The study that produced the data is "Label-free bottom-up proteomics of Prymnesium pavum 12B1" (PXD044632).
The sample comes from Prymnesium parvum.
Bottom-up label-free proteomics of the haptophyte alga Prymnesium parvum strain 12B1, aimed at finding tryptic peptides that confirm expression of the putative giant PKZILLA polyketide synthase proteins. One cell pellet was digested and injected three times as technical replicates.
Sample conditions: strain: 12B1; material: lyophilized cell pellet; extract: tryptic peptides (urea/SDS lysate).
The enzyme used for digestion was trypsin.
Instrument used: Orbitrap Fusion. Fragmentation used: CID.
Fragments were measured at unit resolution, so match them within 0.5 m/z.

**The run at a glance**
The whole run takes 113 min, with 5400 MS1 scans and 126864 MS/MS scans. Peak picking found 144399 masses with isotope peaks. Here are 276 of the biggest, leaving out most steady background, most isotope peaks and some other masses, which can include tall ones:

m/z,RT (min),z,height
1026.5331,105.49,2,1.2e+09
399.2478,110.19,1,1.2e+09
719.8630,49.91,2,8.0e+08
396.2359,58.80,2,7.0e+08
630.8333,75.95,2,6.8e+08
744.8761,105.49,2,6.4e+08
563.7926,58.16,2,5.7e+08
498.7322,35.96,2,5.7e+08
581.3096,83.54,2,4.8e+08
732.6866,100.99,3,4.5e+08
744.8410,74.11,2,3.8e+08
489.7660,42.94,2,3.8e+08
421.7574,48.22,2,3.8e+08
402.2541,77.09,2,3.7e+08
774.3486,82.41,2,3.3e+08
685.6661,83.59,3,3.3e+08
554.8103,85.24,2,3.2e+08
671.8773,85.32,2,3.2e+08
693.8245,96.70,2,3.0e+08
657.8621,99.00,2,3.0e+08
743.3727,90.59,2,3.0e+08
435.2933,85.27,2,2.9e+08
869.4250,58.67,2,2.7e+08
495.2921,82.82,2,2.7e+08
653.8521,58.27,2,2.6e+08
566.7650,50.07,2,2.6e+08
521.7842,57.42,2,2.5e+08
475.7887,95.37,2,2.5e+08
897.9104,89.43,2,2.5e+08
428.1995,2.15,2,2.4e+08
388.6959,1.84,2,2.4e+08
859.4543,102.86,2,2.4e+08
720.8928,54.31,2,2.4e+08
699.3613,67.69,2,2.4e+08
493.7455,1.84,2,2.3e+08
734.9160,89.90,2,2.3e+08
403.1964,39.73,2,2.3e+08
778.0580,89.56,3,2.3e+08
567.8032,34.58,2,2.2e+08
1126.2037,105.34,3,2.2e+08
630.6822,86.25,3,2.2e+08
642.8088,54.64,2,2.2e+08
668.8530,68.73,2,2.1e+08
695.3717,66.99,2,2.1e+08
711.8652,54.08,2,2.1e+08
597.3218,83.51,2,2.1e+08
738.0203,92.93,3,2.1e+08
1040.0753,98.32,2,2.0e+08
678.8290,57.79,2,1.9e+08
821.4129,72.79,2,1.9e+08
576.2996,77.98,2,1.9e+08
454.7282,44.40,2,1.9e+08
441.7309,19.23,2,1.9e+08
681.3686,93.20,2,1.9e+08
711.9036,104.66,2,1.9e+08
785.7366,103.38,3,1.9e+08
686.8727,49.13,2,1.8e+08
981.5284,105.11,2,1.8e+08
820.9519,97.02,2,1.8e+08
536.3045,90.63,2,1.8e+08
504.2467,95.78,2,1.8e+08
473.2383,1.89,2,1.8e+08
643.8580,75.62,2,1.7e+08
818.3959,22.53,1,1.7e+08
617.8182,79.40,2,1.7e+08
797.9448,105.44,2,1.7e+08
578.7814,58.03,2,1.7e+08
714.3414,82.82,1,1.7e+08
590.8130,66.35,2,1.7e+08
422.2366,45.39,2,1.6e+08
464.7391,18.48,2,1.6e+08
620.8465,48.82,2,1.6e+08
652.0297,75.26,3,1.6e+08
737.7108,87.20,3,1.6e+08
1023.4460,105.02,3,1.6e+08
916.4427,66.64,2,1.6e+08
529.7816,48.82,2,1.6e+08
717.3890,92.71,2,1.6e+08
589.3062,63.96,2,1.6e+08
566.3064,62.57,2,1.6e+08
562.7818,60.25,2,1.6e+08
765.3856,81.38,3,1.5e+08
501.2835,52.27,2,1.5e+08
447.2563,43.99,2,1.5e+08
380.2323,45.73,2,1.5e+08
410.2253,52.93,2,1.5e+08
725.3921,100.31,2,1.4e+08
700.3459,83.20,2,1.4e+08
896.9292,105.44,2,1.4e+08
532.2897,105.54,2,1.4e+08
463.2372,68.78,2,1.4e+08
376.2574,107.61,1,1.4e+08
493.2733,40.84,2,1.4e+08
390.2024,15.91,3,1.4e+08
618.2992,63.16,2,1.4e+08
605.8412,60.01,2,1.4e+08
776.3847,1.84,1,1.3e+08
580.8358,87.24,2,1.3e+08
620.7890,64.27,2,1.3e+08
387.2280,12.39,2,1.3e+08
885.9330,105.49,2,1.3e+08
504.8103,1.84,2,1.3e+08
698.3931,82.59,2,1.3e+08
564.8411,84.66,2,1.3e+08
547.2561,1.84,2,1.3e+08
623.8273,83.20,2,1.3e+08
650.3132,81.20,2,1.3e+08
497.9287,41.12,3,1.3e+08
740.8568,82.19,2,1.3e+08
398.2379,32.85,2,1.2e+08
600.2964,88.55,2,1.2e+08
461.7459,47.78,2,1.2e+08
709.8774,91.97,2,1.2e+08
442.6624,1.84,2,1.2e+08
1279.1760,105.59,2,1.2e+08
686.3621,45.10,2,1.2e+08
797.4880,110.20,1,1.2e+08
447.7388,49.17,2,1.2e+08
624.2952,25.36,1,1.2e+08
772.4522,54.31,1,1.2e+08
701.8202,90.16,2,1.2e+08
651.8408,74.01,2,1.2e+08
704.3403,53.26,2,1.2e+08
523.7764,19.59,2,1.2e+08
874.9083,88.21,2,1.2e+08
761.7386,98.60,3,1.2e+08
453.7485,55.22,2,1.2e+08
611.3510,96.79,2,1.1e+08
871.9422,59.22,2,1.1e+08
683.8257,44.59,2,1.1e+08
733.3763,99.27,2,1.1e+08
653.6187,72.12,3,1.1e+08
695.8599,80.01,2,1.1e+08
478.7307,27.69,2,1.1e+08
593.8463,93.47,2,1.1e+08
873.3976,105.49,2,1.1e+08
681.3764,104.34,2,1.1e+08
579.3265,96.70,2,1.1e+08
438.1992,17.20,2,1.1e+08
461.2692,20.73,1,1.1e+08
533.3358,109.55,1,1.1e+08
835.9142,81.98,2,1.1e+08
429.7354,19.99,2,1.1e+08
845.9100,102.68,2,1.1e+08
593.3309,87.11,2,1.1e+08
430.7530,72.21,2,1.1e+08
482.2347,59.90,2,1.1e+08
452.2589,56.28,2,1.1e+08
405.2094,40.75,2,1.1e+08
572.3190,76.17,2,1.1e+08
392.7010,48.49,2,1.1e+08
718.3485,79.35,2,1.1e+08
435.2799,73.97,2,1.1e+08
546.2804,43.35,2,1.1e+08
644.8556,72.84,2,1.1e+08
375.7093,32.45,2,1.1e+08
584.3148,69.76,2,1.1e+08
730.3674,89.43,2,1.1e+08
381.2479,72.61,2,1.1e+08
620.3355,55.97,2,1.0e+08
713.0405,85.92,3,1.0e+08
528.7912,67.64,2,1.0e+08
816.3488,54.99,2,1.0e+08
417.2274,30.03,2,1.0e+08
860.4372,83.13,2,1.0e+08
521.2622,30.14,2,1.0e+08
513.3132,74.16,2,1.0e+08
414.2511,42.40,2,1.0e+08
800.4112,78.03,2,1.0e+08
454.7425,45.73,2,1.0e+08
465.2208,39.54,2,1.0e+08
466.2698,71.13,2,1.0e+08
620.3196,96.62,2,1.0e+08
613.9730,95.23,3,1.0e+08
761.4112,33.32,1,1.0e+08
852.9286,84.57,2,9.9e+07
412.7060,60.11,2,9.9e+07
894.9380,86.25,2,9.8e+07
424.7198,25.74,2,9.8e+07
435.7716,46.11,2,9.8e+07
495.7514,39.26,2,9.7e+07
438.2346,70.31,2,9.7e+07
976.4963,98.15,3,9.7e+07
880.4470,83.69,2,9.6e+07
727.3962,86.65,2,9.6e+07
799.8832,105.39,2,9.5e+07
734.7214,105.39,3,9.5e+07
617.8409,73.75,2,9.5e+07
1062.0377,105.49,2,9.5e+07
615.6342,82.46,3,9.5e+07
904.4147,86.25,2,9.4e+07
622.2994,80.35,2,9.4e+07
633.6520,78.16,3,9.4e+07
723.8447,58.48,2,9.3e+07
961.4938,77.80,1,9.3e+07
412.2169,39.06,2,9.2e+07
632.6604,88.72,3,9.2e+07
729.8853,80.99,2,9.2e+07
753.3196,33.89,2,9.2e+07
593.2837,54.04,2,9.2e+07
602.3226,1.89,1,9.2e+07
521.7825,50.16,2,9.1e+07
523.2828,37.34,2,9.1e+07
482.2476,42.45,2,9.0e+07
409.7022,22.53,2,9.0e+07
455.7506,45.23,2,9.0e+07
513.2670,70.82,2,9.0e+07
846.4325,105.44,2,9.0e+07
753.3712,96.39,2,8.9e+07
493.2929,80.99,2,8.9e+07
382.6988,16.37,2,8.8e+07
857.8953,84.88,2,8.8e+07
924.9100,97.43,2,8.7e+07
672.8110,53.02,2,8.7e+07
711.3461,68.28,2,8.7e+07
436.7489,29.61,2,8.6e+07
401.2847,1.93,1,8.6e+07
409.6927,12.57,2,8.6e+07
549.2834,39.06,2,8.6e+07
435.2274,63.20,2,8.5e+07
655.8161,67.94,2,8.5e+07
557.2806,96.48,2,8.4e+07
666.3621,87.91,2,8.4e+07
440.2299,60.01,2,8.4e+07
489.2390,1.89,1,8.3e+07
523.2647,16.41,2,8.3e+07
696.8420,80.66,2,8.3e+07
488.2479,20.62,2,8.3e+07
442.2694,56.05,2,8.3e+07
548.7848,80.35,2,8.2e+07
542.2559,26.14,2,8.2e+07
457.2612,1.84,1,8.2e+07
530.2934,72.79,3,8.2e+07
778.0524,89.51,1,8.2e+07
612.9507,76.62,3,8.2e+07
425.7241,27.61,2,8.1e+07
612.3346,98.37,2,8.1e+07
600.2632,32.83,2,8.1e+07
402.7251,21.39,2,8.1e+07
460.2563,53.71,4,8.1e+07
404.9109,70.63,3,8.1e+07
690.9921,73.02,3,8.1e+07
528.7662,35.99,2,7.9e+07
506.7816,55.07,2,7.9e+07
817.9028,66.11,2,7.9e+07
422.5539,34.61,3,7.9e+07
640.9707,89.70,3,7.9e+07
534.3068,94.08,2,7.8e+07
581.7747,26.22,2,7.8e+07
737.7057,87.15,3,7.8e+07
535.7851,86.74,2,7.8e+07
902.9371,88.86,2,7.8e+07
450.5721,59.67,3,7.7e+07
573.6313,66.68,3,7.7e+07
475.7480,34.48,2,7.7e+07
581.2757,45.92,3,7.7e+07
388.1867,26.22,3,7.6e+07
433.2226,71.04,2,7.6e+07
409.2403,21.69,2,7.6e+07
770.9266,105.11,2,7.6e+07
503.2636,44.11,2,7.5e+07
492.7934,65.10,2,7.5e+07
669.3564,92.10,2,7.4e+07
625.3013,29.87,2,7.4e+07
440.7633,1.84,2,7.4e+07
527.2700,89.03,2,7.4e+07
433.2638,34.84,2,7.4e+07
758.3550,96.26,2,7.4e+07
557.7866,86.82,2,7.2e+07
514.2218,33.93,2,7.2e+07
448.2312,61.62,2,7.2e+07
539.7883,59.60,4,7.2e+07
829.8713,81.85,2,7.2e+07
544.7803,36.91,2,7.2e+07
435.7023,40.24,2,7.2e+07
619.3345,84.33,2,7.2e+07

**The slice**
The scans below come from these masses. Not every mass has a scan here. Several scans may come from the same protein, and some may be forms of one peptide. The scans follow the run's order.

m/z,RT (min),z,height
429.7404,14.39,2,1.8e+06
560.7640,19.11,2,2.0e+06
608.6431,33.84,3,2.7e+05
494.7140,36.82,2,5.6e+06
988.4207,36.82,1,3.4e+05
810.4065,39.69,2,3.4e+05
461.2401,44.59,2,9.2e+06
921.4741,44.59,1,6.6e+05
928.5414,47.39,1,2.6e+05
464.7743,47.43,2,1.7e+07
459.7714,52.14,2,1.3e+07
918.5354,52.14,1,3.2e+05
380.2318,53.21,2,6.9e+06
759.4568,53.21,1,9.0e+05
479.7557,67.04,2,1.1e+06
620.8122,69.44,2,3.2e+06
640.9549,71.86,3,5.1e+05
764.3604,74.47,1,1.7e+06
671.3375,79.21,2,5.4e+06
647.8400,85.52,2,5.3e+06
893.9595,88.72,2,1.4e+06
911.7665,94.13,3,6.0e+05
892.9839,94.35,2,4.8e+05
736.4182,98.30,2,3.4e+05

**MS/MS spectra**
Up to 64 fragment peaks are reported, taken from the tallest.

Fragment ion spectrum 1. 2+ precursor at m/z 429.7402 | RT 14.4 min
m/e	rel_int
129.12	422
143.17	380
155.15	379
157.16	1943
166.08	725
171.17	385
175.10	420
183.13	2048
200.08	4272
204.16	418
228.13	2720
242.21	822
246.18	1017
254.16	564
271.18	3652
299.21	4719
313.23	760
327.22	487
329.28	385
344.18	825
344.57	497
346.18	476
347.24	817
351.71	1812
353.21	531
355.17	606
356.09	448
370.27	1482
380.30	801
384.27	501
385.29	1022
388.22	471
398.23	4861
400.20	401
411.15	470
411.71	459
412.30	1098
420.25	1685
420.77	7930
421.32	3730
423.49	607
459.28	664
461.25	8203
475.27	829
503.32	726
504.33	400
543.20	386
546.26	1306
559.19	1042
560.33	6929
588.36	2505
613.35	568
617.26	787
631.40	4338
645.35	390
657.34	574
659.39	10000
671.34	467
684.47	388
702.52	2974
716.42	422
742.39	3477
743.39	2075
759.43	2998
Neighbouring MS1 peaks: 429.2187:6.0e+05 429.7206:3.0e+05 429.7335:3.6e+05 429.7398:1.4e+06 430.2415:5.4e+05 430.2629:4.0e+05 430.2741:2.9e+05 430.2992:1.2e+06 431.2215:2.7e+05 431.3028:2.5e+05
Interpreted peaks: 175.10 y1 +R | 246.18 y2 +A | 347.24 y3 +T | 461.25 y4 +N | 560.33 y5 +V | 631.40 y6 +A | 702.52 y7 +A | 351.71 y7(2+) | 759.43 y8 +G | 228.13 b3 +VGA | 299.21 b4 +A | 398.23 b5 +V | 329.28 y3-H2O | 129.12 a2 | 200.08 a3 | 370.27 a5 | 157.16 b2 or y1-H2O | 380.30 y8(2+) or b5-H2O | 420.77 precursor-H2O(2+)
Proposed peptide: VGAAVNTAR - confident

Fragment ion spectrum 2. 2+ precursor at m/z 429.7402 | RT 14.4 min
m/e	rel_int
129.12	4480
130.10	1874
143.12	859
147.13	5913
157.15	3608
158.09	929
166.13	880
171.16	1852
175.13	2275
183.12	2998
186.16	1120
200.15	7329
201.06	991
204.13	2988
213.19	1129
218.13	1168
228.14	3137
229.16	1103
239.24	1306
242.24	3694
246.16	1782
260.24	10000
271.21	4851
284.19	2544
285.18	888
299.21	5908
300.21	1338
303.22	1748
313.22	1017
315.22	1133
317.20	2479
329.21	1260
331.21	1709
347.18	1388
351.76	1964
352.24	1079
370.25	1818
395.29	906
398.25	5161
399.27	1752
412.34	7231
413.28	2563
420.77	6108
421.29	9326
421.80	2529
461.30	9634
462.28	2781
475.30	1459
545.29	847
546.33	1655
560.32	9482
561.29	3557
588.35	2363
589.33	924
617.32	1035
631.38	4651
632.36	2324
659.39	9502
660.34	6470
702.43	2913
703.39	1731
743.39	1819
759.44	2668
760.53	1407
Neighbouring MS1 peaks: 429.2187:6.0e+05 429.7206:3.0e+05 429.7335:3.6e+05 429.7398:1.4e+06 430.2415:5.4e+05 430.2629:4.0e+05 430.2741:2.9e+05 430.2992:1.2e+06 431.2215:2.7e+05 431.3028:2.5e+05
The same precursor as scan 1 and at about the same time. Recurring here: scan 1's y2, y3, y4, y5, y6, y7, y7(2+) and y8.
Interpreted peaks: 175.13 y1 +R | 246.16 y2 +A | 347.18 y3 +T | 461.30 y4 +N | 560.32 y5 +V | 631.38 y6 +A | 702.43 y7 +A | 351.76 y7(2+) | 759.44 y8 +G | 157.15 b2 +VG | 228.14 b3 +A | 299.21 b4 +A | 398.25 b5 +V | 329.21 y3-H2O | 129.12 a2 | 200.15 a3 | 420.77 precursor-H2O(2+) | 399.27 b5 iso1 | 462.28 y4 iso1 | 561.29 y5 iso1 | 632.36 y6 iso1 | 703.39 y7 iso1 | 760.53 y8 iso1
Proposed peptide: VGAAVNTAR - confident

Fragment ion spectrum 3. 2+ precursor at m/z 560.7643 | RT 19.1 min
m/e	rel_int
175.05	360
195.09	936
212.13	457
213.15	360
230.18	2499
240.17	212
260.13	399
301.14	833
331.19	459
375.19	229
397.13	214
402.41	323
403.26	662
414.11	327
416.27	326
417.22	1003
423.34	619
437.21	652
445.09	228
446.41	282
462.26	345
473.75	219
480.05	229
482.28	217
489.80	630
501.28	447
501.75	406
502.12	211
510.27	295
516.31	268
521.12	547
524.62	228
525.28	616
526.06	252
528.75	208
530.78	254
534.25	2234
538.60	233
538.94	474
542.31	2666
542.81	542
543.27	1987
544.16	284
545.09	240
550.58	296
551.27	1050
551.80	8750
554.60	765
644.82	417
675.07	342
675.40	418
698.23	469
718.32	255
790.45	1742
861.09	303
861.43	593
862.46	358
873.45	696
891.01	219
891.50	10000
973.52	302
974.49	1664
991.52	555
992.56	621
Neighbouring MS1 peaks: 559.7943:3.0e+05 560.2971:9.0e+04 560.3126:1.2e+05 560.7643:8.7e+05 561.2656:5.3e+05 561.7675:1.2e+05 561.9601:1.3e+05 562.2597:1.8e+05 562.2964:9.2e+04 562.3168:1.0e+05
Interpreted peaks: 423.34 y3 +YLK | 675.40 y5 +DH | 790.45 y6 +D | 891.50 y7 +T | 230.18 b2 +TQ | 331.19 b3 +T | 861.43 b7 | 974.49 b8 +L | 542.31 y4-H2O | 873.45 y7-H2O | 212.13 b2-H2O | 551.80 precursor-H2O(2+) | 862.46 b7 iso1
Proposed peptide: TQTDDHYLK - confident

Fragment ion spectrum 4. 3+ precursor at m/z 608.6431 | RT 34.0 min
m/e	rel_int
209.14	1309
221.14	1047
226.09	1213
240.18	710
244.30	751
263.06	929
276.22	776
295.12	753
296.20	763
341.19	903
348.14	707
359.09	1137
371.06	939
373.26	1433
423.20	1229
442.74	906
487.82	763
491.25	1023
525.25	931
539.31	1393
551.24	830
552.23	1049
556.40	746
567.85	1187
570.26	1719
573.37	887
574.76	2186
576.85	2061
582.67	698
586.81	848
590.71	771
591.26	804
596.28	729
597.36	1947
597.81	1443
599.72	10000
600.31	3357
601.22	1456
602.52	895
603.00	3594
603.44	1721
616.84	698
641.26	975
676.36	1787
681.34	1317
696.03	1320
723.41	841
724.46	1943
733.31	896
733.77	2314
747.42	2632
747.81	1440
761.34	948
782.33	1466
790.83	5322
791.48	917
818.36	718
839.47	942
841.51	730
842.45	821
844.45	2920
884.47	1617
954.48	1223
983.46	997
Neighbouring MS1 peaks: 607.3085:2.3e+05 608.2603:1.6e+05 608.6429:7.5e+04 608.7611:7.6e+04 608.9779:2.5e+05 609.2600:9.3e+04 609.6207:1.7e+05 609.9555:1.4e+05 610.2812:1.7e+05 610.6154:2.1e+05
Interpreted peaks: 491.25 y5 | 676.36 y7 +AN | 747.42 y8 +A | 884.47 y9 +H | 442.74 y9(2+) | 983.46 y10 +V | 597.36 y12(2+) +PL | 641.26 y13(2+) +S | 733.77 y15(2+) +GQ | 790.83 y16(2+) +D | 244.30 b2 +DK | 359.09 b3 +D | 841.51 b8 | 539.31 b10(2+) +VH | 574.76 b11(2+) +A | 839.47 b17(2+) | 373.26 y4-NH3 | 226.09 b2-H2O | 341.19 b3-H2O | 603.00 precursor-H2O(3+)
Proposed peptide: DKDGQSPLVHAANTGSVK - confident

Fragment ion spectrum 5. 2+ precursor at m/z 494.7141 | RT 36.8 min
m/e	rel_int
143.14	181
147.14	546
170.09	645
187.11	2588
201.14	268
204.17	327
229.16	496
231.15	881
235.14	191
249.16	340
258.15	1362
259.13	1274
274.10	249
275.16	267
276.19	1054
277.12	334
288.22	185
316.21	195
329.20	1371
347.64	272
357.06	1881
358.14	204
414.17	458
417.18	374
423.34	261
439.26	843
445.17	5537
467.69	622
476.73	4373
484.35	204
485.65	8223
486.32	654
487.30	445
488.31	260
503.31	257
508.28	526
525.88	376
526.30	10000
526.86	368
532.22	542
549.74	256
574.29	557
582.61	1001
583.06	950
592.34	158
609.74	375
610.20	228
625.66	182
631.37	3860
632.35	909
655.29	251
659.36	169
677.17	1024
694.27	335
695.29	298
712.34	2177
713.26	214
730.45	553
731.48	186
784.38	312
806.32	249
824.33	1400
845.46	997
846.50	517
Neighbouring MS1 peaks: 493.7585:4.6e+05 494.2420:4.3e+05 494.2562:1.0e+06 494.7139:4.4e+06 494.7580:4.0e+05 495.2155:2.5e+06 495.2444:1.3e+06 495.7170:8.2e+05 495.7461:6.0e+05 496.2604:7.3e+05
Interpreted peaks: 147.14 y1 +K | 276.19 y2 +E | 439.26 y3 +Y | 526.30 y4 +S | 655.29 y5 +E | 712.34 y6 +G | 357.06 y6(2+) | 258.15 y2-H2O | 508.28 y4-H2O | 694.27 y6-H2O | 316.21 b3-H2O | 445.17 b4-H2O | 532.22 b5-H2O | 824.33 b7-H2O | 249.16 a2 | 485.65 precursor-H2O(2+)
Proposed peptide: EFGESYEK - confident

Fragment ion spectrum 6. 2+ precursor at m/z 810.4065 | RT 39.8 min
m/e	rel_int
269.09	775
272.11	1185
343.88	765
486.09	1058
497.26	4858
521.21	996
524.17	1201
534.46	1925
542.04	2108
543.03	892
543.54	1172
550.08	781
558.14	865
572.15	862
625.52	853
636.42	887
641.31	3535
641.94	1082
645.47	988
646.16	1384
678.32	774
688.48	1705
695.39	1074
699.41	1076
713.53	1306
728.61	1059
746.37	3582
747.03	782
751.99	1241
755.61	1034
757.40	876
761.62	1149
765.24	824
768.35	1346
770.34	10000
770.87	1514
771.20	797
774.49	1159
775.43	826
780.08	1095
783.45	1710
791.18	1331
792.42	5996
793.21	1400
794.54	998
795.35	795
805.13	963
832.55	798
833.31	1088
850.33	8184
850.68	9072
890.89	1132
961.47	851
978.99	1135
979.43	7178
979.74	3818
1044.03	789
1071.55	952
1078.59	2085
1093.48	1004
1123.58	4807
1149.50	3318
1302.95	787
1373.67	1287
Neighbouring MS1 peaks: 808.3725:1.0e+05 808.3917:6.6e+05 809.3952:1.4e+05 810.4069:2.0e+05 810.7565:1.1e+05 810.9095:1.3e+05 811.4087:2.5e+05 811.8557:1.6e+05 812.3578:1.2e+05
Interpreted peaks: 272.11 y2 +PR | 497.26 y4 +PQ | 625.52 y5 +Q | 850.68 y7 +PQ | 979.43 y8 +E | 1078.59 y9 +V | 1149.50 y10 +A | 746.37 y14(2+) | 542.04 b7 | 641.31 b8 +V | 770.34 b9 +E | 1123.58 b12 +PQQ | 832.55 y7-H2O | 833.31 y7-NH3 | 961.47 y8-H2O | 524.17 b7-H2O | 543.03 b7 iso1
Proposed peptide: GAAAAEAVEPQQPQPR - confident

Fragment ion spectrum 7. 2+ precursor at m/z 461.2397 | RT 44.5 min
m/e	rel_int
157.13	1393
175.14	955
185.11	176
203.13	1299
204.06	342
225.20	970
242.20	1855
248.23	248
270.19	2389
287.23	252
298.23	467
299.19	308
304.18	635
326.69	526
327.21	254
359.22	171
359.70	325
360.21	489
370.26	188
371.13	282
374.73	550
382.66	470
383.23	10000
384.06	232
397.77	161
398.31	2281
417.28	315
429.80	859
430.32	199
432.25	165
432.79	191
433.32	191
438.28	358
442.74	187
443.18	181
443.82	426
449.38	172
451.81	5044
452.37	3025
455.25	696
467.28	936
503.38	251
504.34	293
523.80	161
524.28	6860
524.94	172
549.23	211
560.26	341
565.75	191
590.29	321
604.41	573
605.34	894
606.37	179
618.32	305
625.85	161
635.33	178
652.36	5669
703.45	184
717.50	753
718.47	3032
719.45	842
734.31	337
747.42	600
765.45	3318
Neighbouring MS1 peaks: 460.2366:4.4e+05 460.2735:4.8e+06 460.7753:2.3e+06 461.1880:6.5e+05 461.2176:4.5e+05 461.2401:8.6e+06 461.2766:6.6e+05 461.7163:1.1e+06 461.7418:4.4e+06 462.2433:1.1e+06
Interpreted peaks: 175.14 y1 +R | 304.18 y2 +E | 467.28 y3 +Y | 524.28 y4 +G | 652.36 y5 +Q | 326.69 y5(2+) | 765.45 y6 +L | 383.23 y6(2+) | 157.13 b2 +GV | 270.19 b3 +L | 398.31 b4 +Q | 455.25 b5 +G | 618.32 b6 +Y | 287.23 y2-NH3 | 438.28 b5-NH3 | 242.20 a3 | 451.81 precursor-H2O(2+)
Proposed peptide: GVLQGYER - confident

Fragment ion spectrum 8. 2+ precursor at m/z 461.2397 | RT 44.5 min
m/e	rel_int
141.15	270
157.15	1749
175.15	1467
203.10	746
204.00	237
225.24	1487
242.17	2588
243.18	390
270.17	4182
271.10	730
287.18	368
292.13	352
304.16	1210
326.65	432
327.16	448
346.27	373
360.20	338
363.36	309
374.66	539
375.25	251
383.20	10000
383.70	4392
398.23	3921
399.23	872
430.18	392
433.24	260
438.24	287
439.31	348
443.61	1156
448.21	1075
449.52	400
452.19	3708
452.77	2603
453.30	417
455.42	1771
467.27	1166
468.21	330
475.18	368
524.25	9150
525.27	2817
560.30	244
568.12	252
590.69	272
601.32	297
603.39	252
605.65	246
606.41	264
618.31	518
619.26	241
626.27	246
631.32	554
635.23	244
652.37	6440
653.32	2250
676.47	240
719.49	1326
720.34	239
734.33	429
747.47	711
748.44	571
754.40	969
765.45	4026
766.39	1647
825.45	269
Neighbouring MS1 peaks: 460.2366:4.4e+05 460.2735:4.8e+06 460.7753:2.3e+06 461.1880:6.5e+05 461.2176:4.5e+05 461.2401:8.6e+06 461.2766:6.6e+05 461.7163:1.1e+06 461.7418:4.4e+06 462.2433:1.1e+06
The same precursor as scan 7 and at about the same time. Shared peaks include scan 7's y1, y2, y3, y4, y5, y5(2+), y6 and y6(2+).
Interpreted peaks: 175.15 y1 +R | 304.16 y2 +E | 467.27 y3 +Y | 524.25 y4 +G | 652.37 y5 +Q | 326.65 y5(2+) | 765.45 y6 +L | 383.20 y6(2+) | 157.15 b2 +GV | 270.17 b3 +L | 398.23 b4 +Q | 455.42 b5 +G | 618.31 b6 +Y | 287.18 y2-NH3 | 438.24 b5-NH3 | 601.32 b6-NH3 | 242.17 a3 | 452.19 precursor-H2O(2+) | 399.23 b4 iso1 | 468.21 y3 iso1 | 525.27 y4 iso1 | 619.26 b6 iso1 | 653.32 y5 iso1 | 766.39 y6 iso1
Proposed peptide: GVLQGYER - confident

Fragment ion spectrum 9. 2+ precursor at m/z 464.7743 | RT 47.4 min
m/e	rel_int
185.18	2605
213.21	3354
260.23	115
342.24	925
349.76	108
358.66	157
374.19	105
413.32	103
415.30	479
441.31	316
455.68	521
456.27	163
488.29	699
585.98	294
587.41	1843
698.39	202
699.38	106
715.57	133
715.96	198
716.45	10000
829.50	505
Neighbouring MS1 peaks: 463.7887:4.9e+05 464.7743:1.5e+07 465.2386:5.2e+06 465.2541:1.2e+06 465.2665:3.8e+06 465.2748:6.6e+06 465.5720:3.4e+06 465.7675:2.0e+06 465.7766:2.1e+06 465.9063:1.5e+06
Interpreted peaks: 260.23 y2 +LK | 488.29 y4 +NN | 587.41 y5 +V | 716.45 y6 +E | 829.50 y7 +L | 415.30 y7(2+) | 213.21 b2 +VL | 342.24 b3 +E | 441.31 b4 +V | 698.39 y6-H2O | 185.18 a2 | 455.68 precursor-H2O(2+)
Proposed peptide: VLEVNNLK - confident

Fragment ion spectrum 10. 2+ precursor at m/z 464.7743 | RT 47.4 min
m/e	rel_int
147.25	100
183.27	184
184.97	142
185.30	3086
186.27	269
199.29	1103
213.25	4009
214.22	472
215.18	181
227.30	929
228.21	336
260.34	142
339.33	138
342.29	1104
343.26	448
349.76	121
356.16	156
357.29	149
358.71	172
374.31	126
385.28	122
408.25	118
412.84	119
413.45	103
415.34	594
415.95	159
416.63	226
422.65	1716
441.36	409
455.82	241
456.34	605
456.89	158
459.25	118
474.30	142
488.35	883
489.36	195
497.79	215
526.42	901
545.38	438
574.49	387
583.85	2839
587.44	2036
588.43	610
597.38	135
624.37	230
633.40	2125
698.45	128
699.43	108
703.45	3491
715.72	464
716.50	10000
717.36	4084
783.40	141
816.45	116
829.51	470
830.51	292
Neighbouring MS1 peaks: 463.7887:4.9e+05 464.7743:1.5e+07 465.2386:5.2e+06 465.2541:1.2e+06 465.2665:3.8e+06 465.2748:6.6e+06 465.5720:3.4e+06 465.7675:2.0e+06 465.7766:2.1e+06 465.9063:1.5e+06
The same precursor as scan 9 and at about the same time. Shared peaks include that scan's b2, b3, b4, y4, y5, y6, y7 and y7(2+).
Interpreted peaks: 488.35 y4 | 587.44 y5 +V | 716.50 y6 +E | 829.51 y7 +L | 415.34 y7(2+) | 213.25 b2 +VL | 342.29 b3 +E | 441.36 b4 +V | 185.30 a2 | 455.82 precursor-H2O(2+) | 489.36 y4 iso1 | 588.43 y5 iso1 | 717.36 y6 iso1 | 830.51 y7 iso1
Proposed peptide: VLEVNNLK - confident

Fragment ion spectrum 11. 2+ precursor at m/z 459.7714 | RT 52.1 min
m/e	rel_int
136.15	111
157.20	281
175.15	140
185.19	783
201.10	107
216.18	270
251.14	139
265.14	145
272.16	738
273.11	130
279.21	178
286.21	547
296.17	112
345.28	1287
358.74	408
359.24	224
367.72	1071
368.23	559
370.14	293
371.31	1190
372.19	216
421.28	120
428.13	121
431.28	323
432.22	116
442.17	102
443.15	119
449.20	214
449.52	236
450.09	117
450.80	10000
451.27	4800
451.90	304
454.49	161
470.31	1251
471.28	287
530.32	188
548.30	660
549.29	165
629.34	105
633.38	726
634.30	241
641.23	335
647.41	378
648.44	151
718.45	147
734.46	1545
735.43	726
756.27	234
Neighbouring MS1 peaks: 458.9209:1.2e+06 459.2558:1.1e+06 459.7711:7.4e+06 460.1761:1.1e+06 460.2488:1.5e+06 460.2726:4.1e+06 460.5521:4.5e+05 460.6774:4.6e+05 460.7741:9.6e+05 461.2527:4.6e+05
Interpreted peaks: 175.15 y1 +R | 272.16 y2 +P | 371.31 y3 +V | 470.31 y4 +V | 633.38 y5 +Y | 734.46 y6 +T | 367.72 y6(2+) | 185.19 b2 +LA | 286.21 b3 +T | 449.20 b4 +Y | 548.30 b5 +V | 647.41 b6 +V | 431.28 b4-H2O | 450.80 precursor-H2O(2+) | 372.19 y3 iso1 | 432.22 b4-H2O iso1 | 471.28 y4 iso1 | 549.29 b5 iso1 | 634.30 y5 iso1 | 648.44 b6 iso1 | 735.43 y6 iso1
Proposed peptide: LATYVVPR - confident

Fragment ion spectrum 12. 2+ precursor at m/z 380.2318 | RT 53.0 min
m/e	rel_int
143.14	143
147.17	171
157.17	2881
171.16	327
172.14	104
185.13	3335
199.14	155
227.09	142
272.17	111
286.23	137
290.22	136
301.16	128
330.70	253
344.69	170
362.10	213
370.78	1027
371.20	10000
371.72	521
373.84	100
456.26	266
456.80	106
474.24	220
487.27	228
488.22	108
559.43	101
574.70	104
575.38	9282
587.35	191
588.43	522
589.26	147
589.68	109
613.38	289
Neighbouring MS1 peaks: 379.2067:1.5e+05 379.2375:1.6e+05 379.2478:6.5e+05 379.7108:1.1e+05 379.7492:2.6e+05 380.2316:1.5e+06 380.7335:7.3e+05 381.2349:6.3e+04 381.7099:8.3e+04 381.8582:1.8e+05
Interpreted peaks: 474.24 y4 | 575.38 y5 +T | 185.13 b2 +AL | 613.38 b6 | 456.26 y4-H2O | 157.17 a2 | 371.20 precursor-H2O(2+)
Proposed peptide: ALTDIVK - fairly confident

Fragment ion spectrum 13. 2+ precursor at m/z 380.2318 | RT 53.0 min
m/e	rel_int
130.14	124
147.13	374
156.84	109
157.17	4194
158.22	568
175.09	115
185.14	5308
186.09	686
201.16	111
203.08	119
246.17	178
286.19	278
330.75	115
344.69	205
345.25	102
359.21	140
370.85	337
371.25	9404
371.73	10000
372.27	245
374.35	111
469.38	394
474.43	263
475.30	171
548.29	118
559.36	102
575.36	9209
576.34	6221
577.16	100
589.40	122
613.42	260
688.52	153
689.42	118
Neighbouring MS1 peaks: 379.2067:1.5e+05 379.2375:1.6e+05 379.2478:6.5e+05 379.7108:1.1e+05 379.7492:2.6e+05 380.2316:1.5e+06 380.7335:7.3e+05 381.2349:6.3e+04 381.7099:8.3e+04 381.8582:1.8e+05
Same precursor as scan 12 and at about the same time. Recurring here: scan 12's b2, b6, y4 and y5.
Interpreted peaks: 147.13 y1 +K | 474.43 y4 +DIV | 575.36 y5 +T | 344.69 y6(2+) +L | 185.14 b2 +AL | 286.19 b3 +T | 613.42 b6 +DIV | 157.17 a2 | 371.73 precursor-H2O(2+)
Proposed peptide: ALTDIVK - confident

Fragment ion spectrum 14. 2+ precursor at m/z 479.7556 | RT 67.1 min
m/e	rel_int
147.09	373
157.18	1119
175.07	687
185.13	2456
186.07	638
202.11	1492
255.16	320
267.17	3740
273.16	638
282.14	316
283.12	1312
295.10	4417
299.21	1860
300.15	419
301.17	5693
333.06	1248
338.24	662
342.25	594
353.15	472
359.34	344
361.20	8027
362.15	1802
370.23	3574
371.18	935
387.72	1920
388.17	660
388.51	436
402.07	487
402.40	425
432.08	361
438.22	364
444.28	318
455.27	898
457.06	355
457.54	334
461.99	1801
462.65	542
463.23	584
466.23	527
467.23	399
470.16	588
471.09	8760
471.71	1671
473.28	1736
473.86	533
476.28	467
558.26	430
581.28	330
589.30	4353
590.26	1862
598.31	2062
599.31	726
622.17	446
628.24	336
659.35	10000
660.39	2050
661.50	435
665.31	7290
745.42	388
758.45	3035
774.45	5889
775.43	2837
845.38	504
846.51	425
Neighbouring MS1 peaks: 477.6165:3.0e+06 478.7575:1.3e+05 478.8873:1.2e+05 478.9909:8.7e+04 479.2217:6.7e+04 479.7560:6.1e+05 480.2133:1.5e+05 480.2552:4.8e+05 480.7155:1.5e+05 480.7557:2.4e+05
Interpreted peaks: 175.07 y1 +R | 361.20 y2 +W | 476.28 y3 +D | 589.30 y4 +I | 295.10 y4(2+) | 660.39 y5 +A | 774.45 y6 +N | 387.72 y6(2+) | 845.38 y7 +A | 185.13 b2 +LA | 299.21 b3 +N | 370.23 b4 +A | 598.31 b6 +ID | 282.14 b3-NH3 | 353.15 b4-NH3 | 466.23 b5-NH3 | 581.28 b6-NH3 | 157.18 a2 | 342.25 a4 | 455.27 a5 | 471.09 precursor-H2O(2+) | 471.71 precursor-NH3(2+) | 362.15 y2 iso1 | 371.18 b4 iso1 | 590.26 y4 iso1 | 599.31 b6 iso1 | 661.50 y5 iso1 | 775.43 y6 iso1
Proposed peptide: LANAIDWR - confident

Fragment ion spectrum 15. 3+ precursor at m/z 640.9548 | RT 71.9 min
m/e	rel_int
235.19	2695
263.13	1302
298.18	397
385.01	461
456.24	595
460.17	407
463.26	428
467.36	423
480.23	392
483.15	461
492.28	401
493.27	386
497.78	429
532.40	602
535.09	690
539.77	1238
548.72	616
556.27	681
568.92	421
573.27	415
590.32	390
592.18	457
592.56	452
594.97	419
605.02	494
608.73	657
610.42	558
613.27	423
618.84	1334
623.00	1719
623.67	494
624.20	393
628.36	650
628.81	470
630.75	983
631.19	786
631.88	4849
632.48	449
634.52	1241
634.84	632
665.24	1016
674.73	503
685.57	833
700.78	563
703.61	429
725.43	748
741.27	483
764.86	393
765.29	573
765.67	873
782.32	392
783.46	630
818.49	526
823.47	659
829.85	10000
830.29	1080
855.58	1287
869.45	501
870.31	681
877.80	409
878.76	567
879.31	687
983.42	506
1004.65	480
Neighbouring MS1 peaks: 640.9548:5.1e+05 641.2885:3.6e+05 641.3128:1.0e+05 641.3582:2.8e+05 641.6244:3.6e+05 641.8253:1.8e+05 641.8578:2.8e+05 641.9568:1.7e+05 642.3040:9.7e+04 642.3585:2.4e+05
Interpreted peaks: 610.42 y5 | 725.43 y6 +D | 480.23 y8(2+) +YA | 608.73 y10(2+) +QE | 665.24 y11(2+) +L | 700.78 y12(2+) +A | 765.67 y13(2+) +E | 829.85 y14(2+) +E | 263.13 b2 +YV | 235.19 a2
Proposed peptide: YVEEALQEYADPNDHK - confident

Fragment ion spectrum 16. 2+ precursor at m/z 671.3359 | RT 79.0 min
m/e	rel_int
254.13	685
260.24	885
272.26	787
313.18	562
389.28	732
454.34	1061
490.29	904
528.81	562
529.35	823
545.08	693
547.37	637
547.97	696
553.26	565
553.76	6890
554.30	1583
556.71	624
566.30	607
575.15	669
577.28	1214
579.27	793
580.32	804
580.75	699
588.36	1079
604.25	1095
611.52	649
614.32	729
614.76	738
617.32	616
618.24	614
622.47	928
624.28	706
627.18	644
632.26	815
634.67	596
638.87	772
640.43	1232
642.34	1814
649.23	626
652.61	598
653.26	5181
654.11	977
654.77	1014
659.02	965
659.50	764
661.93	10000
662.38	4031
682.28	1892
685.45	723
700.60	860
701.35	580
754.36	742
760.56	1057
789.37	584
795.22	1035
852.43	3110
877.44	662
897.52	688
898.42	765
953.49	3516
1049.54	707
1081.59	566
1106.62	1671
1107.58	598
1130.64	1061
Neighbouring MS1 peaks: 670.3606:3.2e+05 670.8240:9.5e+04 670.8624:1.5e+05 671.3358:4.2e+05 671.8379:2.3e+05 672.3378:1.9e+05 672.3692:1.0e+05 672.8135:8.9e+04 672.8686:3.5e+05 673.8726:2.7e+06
Interpreted peaks: 553.26 y4 | 682.28 y5 +E | 852.43 y7 +GI | 953.49 y8 +T | 577.28 y10(2+) +TV | 389.28 b4 | 490.29 b5 +T | 547.37 b6 +G | 789.37 b8 +IE | 272.26 b3-H2O | 529.35 b6-H2O | 642.34 b7-H2O | 1049.54 b10-H2O | 661.93 precursor-H2O(2+)
Proposed peptide: STTVTGIEMFQK - confident

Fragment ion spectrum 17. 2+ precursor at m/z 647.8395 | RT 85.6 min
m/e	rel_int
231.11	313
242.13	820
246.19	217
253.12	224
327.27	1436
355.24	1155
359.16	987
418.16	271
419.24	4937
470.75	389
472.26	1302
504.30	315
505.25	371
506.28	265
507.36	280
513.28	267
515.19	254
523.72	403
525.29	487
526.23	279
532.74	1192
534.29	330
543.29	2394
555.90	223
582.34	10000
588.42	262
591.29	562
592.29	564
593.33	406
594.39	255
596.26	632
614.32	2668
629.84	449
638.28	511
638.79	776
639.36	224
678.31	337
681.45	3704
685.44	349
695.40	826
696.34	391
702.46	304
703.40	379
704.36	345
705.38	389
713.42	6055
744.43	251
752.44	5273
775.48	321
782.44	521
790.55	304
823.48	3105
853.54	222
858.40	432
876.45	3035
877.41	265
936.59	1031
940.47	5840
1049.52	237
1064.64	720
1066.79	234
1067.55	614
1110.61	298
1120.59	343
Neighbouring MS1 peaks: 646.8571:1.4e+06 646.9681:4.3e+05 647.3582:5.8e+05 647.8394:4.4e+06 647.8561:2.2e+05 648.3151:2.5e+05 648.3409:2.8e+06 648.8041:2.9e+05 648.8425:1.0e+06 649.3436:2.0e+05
Interpreted peaks: 419.24 y3 +PFR | 582.34 y4 +Y | 681.45 y5 +V | 752.44 y6 +A | 823.48 y7 +A | 936.59 y8 +L | 1064.64 y9 +Q | 532.74 y9(2+) | 231.11 b2 +TE | 359.16 b3 +Q | 472.26 b4 +L | 543.29 b5 +A | 614.32 b6 +A | 713.42 b7 +V | 876.45 b8 +Y | 1120.59 b10 +PF | 525.29 b5-H2O | 596.26 b6-H2O | 695.40 b7-H2O | 858.40 b8-H2O | 685.44 a7 | 877.41 b8 iso1
Proposed peptide: TEQLAAVYPFR - confident

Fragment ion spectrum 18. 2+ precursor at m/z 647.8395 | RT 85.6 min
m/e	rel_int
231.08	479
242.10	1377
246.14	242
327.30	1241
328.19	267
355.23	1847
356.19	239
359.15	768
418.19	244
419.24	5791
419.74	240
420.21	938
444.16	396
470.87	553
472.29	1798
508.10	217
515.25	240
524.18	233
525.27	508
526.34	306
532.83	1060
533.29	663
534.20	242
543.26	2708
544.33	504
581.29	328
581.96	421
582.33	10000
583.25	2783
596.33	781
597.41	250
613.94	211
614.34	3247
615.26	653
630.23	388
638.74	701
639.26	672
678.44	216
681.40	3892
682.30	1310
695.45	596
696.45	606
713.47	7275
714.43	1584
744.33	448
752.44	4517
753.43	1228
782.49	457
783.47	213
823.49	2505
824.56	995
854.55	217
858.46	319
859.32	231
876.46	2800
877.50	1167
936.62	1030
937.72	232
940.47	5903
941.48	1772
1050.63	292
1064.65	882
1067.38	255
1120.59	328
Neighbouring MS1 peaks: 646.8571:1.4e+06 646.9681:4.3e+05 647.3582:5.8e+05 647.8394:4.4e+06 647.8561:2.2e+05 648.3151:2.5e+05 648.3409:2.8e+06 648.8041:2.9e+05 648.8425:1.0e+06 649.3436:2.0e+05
The same precursor as scan 17 and at about the same time. The peaks in common include that scan's y3, y4, y5, y6, y7, y8, y9 and y9(2+).
Interpreted peaks: 419.24 y3 +PFR | 582.33 y4 +Y | 681.40 y5 +V | 752.44 y6 +A | 823.49 y7 +A | 936.62 y8 +L | 1064.65 y9 +Q | 532.83 y9(2+) | 231.08 b2 +TE | 359.15 b3 +Q | 472.29 b4 +L | 543.26 b5 +A | 614.34 b6 +A | 713.47 b7 +V | 876.46 b8 +Y | 1120.59 b10 +PF | 525.27 b5-H2O | 596.33 b6-H2O | 695.45 b7-H2O | 696.45 b7-NH3 | 858.46 b8-H2O | 544.33 b5 iso1 | 583.25 y4 iso1 | 615.26 b6 iso1 | 682.30 y5 iso1 | 714.43 b7 iso1 | 753.43 y6 iso1 | 824.56 y7 iso1 | 877.50 b8 iso1 | 937.72 y8 iso1
Proposed peptide: TEQLAAVYPFR - confident

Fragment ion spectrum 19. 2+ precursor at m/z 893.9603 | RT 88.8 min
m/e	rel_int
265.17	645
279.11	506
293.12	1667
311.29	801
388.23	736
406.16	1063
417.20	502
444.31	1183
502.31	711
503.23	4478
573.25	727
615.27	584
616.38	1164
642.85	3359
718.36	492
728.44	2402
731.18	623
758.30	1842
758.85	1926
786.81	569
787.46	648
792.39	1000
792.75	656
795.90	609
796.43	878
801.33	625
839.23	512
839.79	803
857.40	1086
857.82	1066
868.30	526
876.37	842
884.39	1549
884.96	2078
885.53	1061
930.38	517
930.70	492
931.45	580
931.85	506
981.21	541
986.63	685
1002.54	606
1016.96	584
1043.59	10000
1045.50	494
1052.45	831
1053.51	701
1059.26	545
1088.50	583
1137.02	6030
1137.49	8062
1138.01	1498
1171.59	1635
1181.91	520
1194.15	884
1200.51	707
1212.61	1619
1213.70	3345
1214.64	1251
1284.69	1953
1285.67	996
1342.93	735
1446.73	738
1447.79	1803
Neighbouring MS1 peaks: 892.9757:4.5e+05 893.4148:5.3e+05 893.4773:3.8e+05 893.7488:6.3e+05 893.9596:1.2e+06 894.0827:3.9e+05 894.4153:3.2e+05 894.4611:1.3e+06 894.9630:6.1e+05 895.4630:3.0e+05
Interpreted peaks: 417.20 y4 | 728.44 y7 +PTI | 857.40 y8 +E | 986.63 y9 +E | 1043.59 y10 +G | 1171.59 y11 +K | 1284.69 y12 +L | 642.85 y12(2+) | 388.23 b3 +[Gln->pyro-Glu]-QLY | 503.23 b4 +D | 616.38 b5 +L | 801.33 b7 +KG | 930.38 b8 +E | 884.96 precursor-H2O(2+) | 1285.67 y12 iso1
Proposed peptide: [Gln->pyro-Glu]-QLYDLKGEEPTINGVK - confident

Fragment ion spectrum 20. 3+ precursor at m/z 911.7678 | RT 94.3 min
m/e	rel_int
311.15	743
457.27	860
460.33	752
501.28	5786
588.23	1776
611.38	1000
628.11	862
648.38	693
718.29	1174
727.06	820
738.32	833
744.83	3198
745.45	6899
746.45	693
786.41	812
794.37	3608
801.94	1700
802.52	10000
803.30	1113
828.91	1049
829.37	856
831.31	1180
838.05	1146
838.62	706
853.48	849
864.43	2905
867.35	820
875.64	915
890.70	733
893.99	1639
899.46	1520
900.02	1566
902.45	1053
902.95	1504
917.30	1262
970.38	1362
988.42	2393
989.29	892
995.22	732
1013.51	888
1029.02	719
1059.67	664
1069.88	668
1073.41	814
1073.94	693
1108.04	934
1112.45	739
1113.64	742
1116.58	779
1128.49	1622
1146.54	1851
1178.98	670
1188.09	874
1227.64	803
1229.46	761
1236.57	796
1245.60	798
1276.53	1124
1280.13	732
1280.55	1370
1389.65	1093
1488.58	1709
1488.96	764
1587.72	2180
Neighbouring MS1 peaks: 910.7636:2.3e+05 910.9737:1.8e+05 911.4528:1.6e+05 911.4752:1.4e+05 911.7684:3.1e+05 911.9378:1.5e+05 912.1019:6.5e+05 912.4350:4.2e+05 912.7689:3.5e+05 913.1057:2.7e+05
Interpreted peaks: 501.28 y4 | 648.38 y5 +M[Oxidation] | 745.45 y6 +P | 802.52 y7 +G | 917.30 y8 +D | 988.42 y9 +A | 1059.67 y10 +A | 1146.54 y11 +S | 1245.60 y12 +V | 786.41 y15(2+) +ILV | 1073.41 y21(2+) | 1188.09 y24(2+) +TGA | 460.33 b4 | 588.23 b6 +GA | 1276.53 b13 | 1389.65 b14 +L | 1488.58 b15 +V | 744.83 b15(2+) | 1587.72 b16 +V | 794.37 b16(2+) | 838.05 b17(2+) +S | 995.22 b21(2+) | 1229.46 b25(2+) | 1280.55 b26(2+) +T | 899.46 y8-H2O | 970.38 y9-H2O | 1227.64 y12-H2O | 1029.02 y20-H2O(2+) | 1178.98 y24-H2O(2+) | 828.91 b17-H2O(2+) | 864.43 b18-H2O(2+) | 1108.04 b23-H2O(2+) | 1128.49 y11-H2O or y23-H2O(2+) | 746.45 y6 iso1 | 989.29 y9 iso1
Proposed peptide: NMITGAAQM[Oxidation]DGGILVVSAADGPM[Oxidation]PQTR - fairly confident; or NM[Oxidation]ITGAAQMDGGILVVSAADGPM[Oxidation]PQTR - doubtful
The fragments leave the site open.

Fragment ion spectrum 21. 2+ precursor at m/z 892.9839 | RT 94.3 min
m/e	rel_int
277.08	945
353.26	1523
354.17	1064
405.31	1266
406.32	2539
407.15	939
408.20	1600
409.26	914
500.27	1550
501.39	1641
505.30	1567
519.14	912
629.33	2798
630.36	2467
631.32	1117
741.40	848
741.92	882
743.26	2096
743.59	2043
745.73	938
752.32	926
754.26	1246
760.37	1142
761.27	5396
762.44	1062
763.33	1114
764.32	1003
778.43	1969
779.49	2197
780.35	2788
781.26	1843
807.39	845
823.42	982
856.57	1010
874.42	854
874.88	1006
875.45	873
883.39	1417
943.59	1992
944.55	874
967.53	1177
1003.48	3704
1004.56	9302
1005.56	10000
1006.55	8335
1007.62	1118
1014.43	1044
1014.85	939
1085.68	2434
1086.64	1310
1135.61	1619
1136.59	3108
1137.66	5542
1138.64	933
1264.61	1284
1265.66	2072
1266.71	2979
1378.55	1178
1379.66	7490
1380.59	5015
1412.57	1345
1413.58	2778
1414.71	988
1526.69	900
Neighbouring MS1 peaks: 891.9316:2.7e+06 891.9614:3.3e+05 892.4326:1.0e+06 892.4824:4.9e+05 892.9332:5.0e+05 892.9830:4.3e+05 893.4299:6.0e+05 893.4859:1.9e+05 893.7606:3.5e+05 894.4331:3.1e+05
Interpreted peaks: 501.39 y4 | 743.59 y7 +GNA | 856.57 y8 +L | 943.59 y9 +S | 1085.68 y11 +AA | 741.40 y15(2+) | 823.42 b10-H2O | 1265.66 b15-H2O | 1266.71 b15-NH3 | 944.55 y9 iso1 | 1086.64 y11 iso1
Proposed peptide: SGASPLSVAASLGNAQVVR via the M+1 peak - leaning

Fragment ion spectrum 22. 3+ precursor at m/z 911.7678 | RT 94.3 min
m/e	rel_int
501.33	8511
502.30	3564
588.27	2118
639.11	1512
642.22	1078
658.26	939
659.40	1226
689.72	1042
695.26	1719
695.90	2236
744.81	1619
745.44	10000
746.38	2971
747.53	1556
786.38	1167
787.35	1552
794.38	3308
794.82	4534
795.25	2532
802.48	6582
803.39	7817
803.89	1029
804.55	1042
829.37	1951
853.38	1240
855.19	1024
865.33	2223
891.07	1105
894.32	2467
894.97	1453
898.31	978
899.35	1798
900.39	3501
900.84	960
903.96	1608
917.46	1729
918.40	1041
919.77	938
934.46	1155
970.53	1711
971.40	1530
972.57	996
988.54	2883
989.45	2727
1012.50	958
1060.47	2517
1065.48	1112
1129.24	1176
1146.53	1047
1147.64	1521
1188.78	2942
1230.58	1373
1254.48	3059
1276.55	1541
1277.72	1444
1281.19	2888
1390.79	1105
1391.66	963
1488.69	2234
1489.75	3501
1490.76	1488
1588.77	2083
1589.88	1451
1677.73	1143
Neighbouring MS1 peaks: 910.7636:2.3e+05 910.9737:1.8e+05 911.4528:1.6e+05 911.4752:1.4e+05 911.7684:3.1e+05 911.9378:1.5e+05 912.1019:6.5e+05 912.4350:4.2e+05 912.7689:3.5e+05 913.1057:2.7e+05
Same precursor as scan 20 and at about the same time. Recurring here: scan 20's b15, b16(2+), y4, y6, y7, y8, y9 and y11.
Interpreted peaks: 501.33 y4 | 745.44 y6 +PM[Oxidation] | 802.48 y7 +G | 917.46 y8 +D | 988.54 y9 +A | 1146.53 y11 +SA | 900.84 y18(2+) | 588.27 b6 | 659.40 b7 +A | 787.35 b8 +Q | 934.46 b9 +M[Oxidation] | 1276.55 b13 | 639.11 b13(2+) | 695.26 b14(2+) +L | 1488.69 b15 +V | 794.82 b16(2+) +V | 970.53 y9-H2O | 502.30 y4 iso1 | 746.38 y6 iso1 | 918.40 y8 iso1 | 1277.72 b13 iso1
Proposed peptide: NMITGAAQM[Oxidation]DGGILVVSAADGPM[Oxidation]PQTR - leaning; or NM[Oxidation]ITGAAQMDGGILVVSAADGPM[Oxidation]PQTR - doubtful
The fragments leave the site open.

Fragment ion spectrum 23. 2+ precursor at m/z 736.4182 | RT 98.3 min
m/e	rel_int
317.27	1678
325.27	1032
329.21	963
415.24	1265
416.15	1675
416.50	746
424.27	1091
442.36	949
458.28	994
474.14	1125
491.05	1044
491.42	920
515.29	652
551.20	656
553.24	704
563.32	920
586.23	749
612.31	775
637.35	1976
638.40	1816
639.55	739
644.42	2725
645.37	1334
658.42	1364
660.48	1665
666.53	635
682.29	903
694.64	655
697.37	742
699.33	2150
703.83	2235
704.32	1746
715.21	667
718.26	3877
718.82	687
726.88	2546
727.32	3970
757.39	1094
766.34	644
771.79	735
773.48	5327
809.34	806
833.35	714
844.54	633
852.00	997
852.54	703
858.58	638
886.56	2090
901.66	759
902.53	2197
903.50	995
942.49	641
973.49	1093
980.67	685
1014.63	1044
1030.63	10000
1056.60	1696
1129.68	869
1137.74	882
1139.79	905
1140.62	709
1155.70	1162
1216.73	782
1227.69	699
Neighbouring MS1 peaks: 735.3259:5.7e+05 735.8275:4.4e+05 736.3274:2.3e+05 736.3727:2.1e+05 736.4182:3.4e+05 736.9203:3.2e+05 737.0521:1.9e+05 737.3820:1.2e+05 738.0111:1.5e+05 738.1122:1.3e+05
Interpreted peaks: 317.27 y3 +GLK | 416.50 y4 +V | 658.42 y6 +EL | 757.39 y7 +V | 858.58 y8 +T | 973.49 y9 +D | 1030.63 y10 +G | 1129.68 y11 +V | 1216.73 y12 +S | 442.36 b5 | 1056.60 b11 | 1155.70 b12 +V | 325.27 b4-H2O | 424.27 b5-H2O | 697.37 b8-H2O | 1137.74 b12-H2O | 727.32 precursor-H2O(2+)
Proposed peptide: GVVSVGDTVELVGLK - confident

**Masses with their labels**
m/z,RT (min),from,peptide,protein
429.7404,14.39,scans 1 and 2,VGAAVNTAR,Uncharacterized protein (A0AB34INS0)
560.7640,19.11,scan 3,TQTDDHYLK,V-type proton ATPase subunit C (A0AB34ITP9)
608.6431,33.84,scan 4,DKDGQSPLVHAANTGSVK,Uncharacterized protein (A0AB34INS0)
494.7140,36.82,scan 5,EFGESYEK,V-type proton ATPase subunit C (A0AB34ITP9)
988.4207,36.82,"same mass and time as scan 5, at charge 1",EFGESYEK,V-type proton ATPase subunit C (A0AB34ITP9)
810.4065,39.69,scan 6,GAAAAEAVEPQQPQPR,Ribosome biogenesis protein NOP53 (A0AB34IUT3)
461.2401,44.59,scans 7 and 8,GVLQGYER,V-type proton ATPase subunit C (A0AB34ITP9)
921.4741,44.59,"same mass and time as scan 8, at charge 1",GVLQGYER,V-type proton ATPase subunit C (A0AB34ITP9)
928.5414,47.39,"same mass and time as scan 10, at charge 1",VLEVNNLK,V-type proton ATPase subunit C (A0AB34ITP9)
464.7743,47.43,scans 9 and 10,VLEVNNLK,V-type proton ATPase subunit C (A0AB34ITP9)
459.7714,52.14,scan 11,LATYVVPR,V-type proton ATPase subunit C (A0AB34ITP9)
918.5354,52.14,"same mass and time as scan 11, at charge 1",LATYVVPR,V-type proton ATPase subunit C (A0AB34ITP9)
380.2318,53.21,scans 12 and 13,ALTDIVK,V-type proton ATPase subunit C (A0AB34ITP9)
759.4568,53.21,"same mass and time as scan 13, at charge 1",ALTDIVK,V-type proton ATPase subunit C (A0AB34ITP9)
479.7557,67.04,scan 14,LANAIDWR,Uncharacterized protein (A0AB34INS0)
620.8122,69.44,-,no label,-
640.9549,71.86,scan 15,YVEEALQEYADPNDHK,Uncharacterized protein (A0AB34INS0)
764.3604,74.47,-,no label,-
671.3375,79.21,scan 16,STTVTGIEMFQK,tufA
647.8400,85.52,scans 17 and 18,TEQLAAVYPFR,V-type proton ATPase subunit C (A0AB34ITP9)
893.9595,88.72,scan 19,[Gln->pyro-Glu]-QLYDLKGEEPTINGVK,V-type proton ATPase subunit C (A0AB34ITP9)
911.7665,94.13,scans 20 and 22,NMITGAAQM[Oxidation]DGGILVVSAADGPM[Oxidation]PQTR (site uncertain),tufA
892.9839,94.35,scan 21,SGASPLSVAASLGNAQVVR via the M+1 peak (uncertain),"Uncharacterized protein (A0AB34INS0), if the peptide is right"
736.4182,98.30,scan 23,GVVSVGDTVELVGLK,tufA

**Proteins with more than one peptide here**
- Scans 1, 2, 4, 14 and 15: 4 peptides of Uncharacterized protein (AB1Y20_011381, A0AB34INS0). These scans cover residues 80-87, 343-351, 655-672 and 847-862 of its 926 residues. Scan 21 may belong here too.
- Scans 3, 5, 7, 8, 9, 10, 11, 12, 13, 17, 18 and 19: 8 peptides of V-type proton ATPase subunit C (AB1Y20_008614, A0AB34ITP9). These scans cover residues 16-24, 27-37, 75-90, 134-149, 159-165 and 189-204 of its 378 residues.
- Scans 16, 20, 22 and 23: 3 peptides of Elongation factor Tu (tufA, B7FC96). These scans cover residues 4-30, 157-171 and 175-186 of its 249 residues.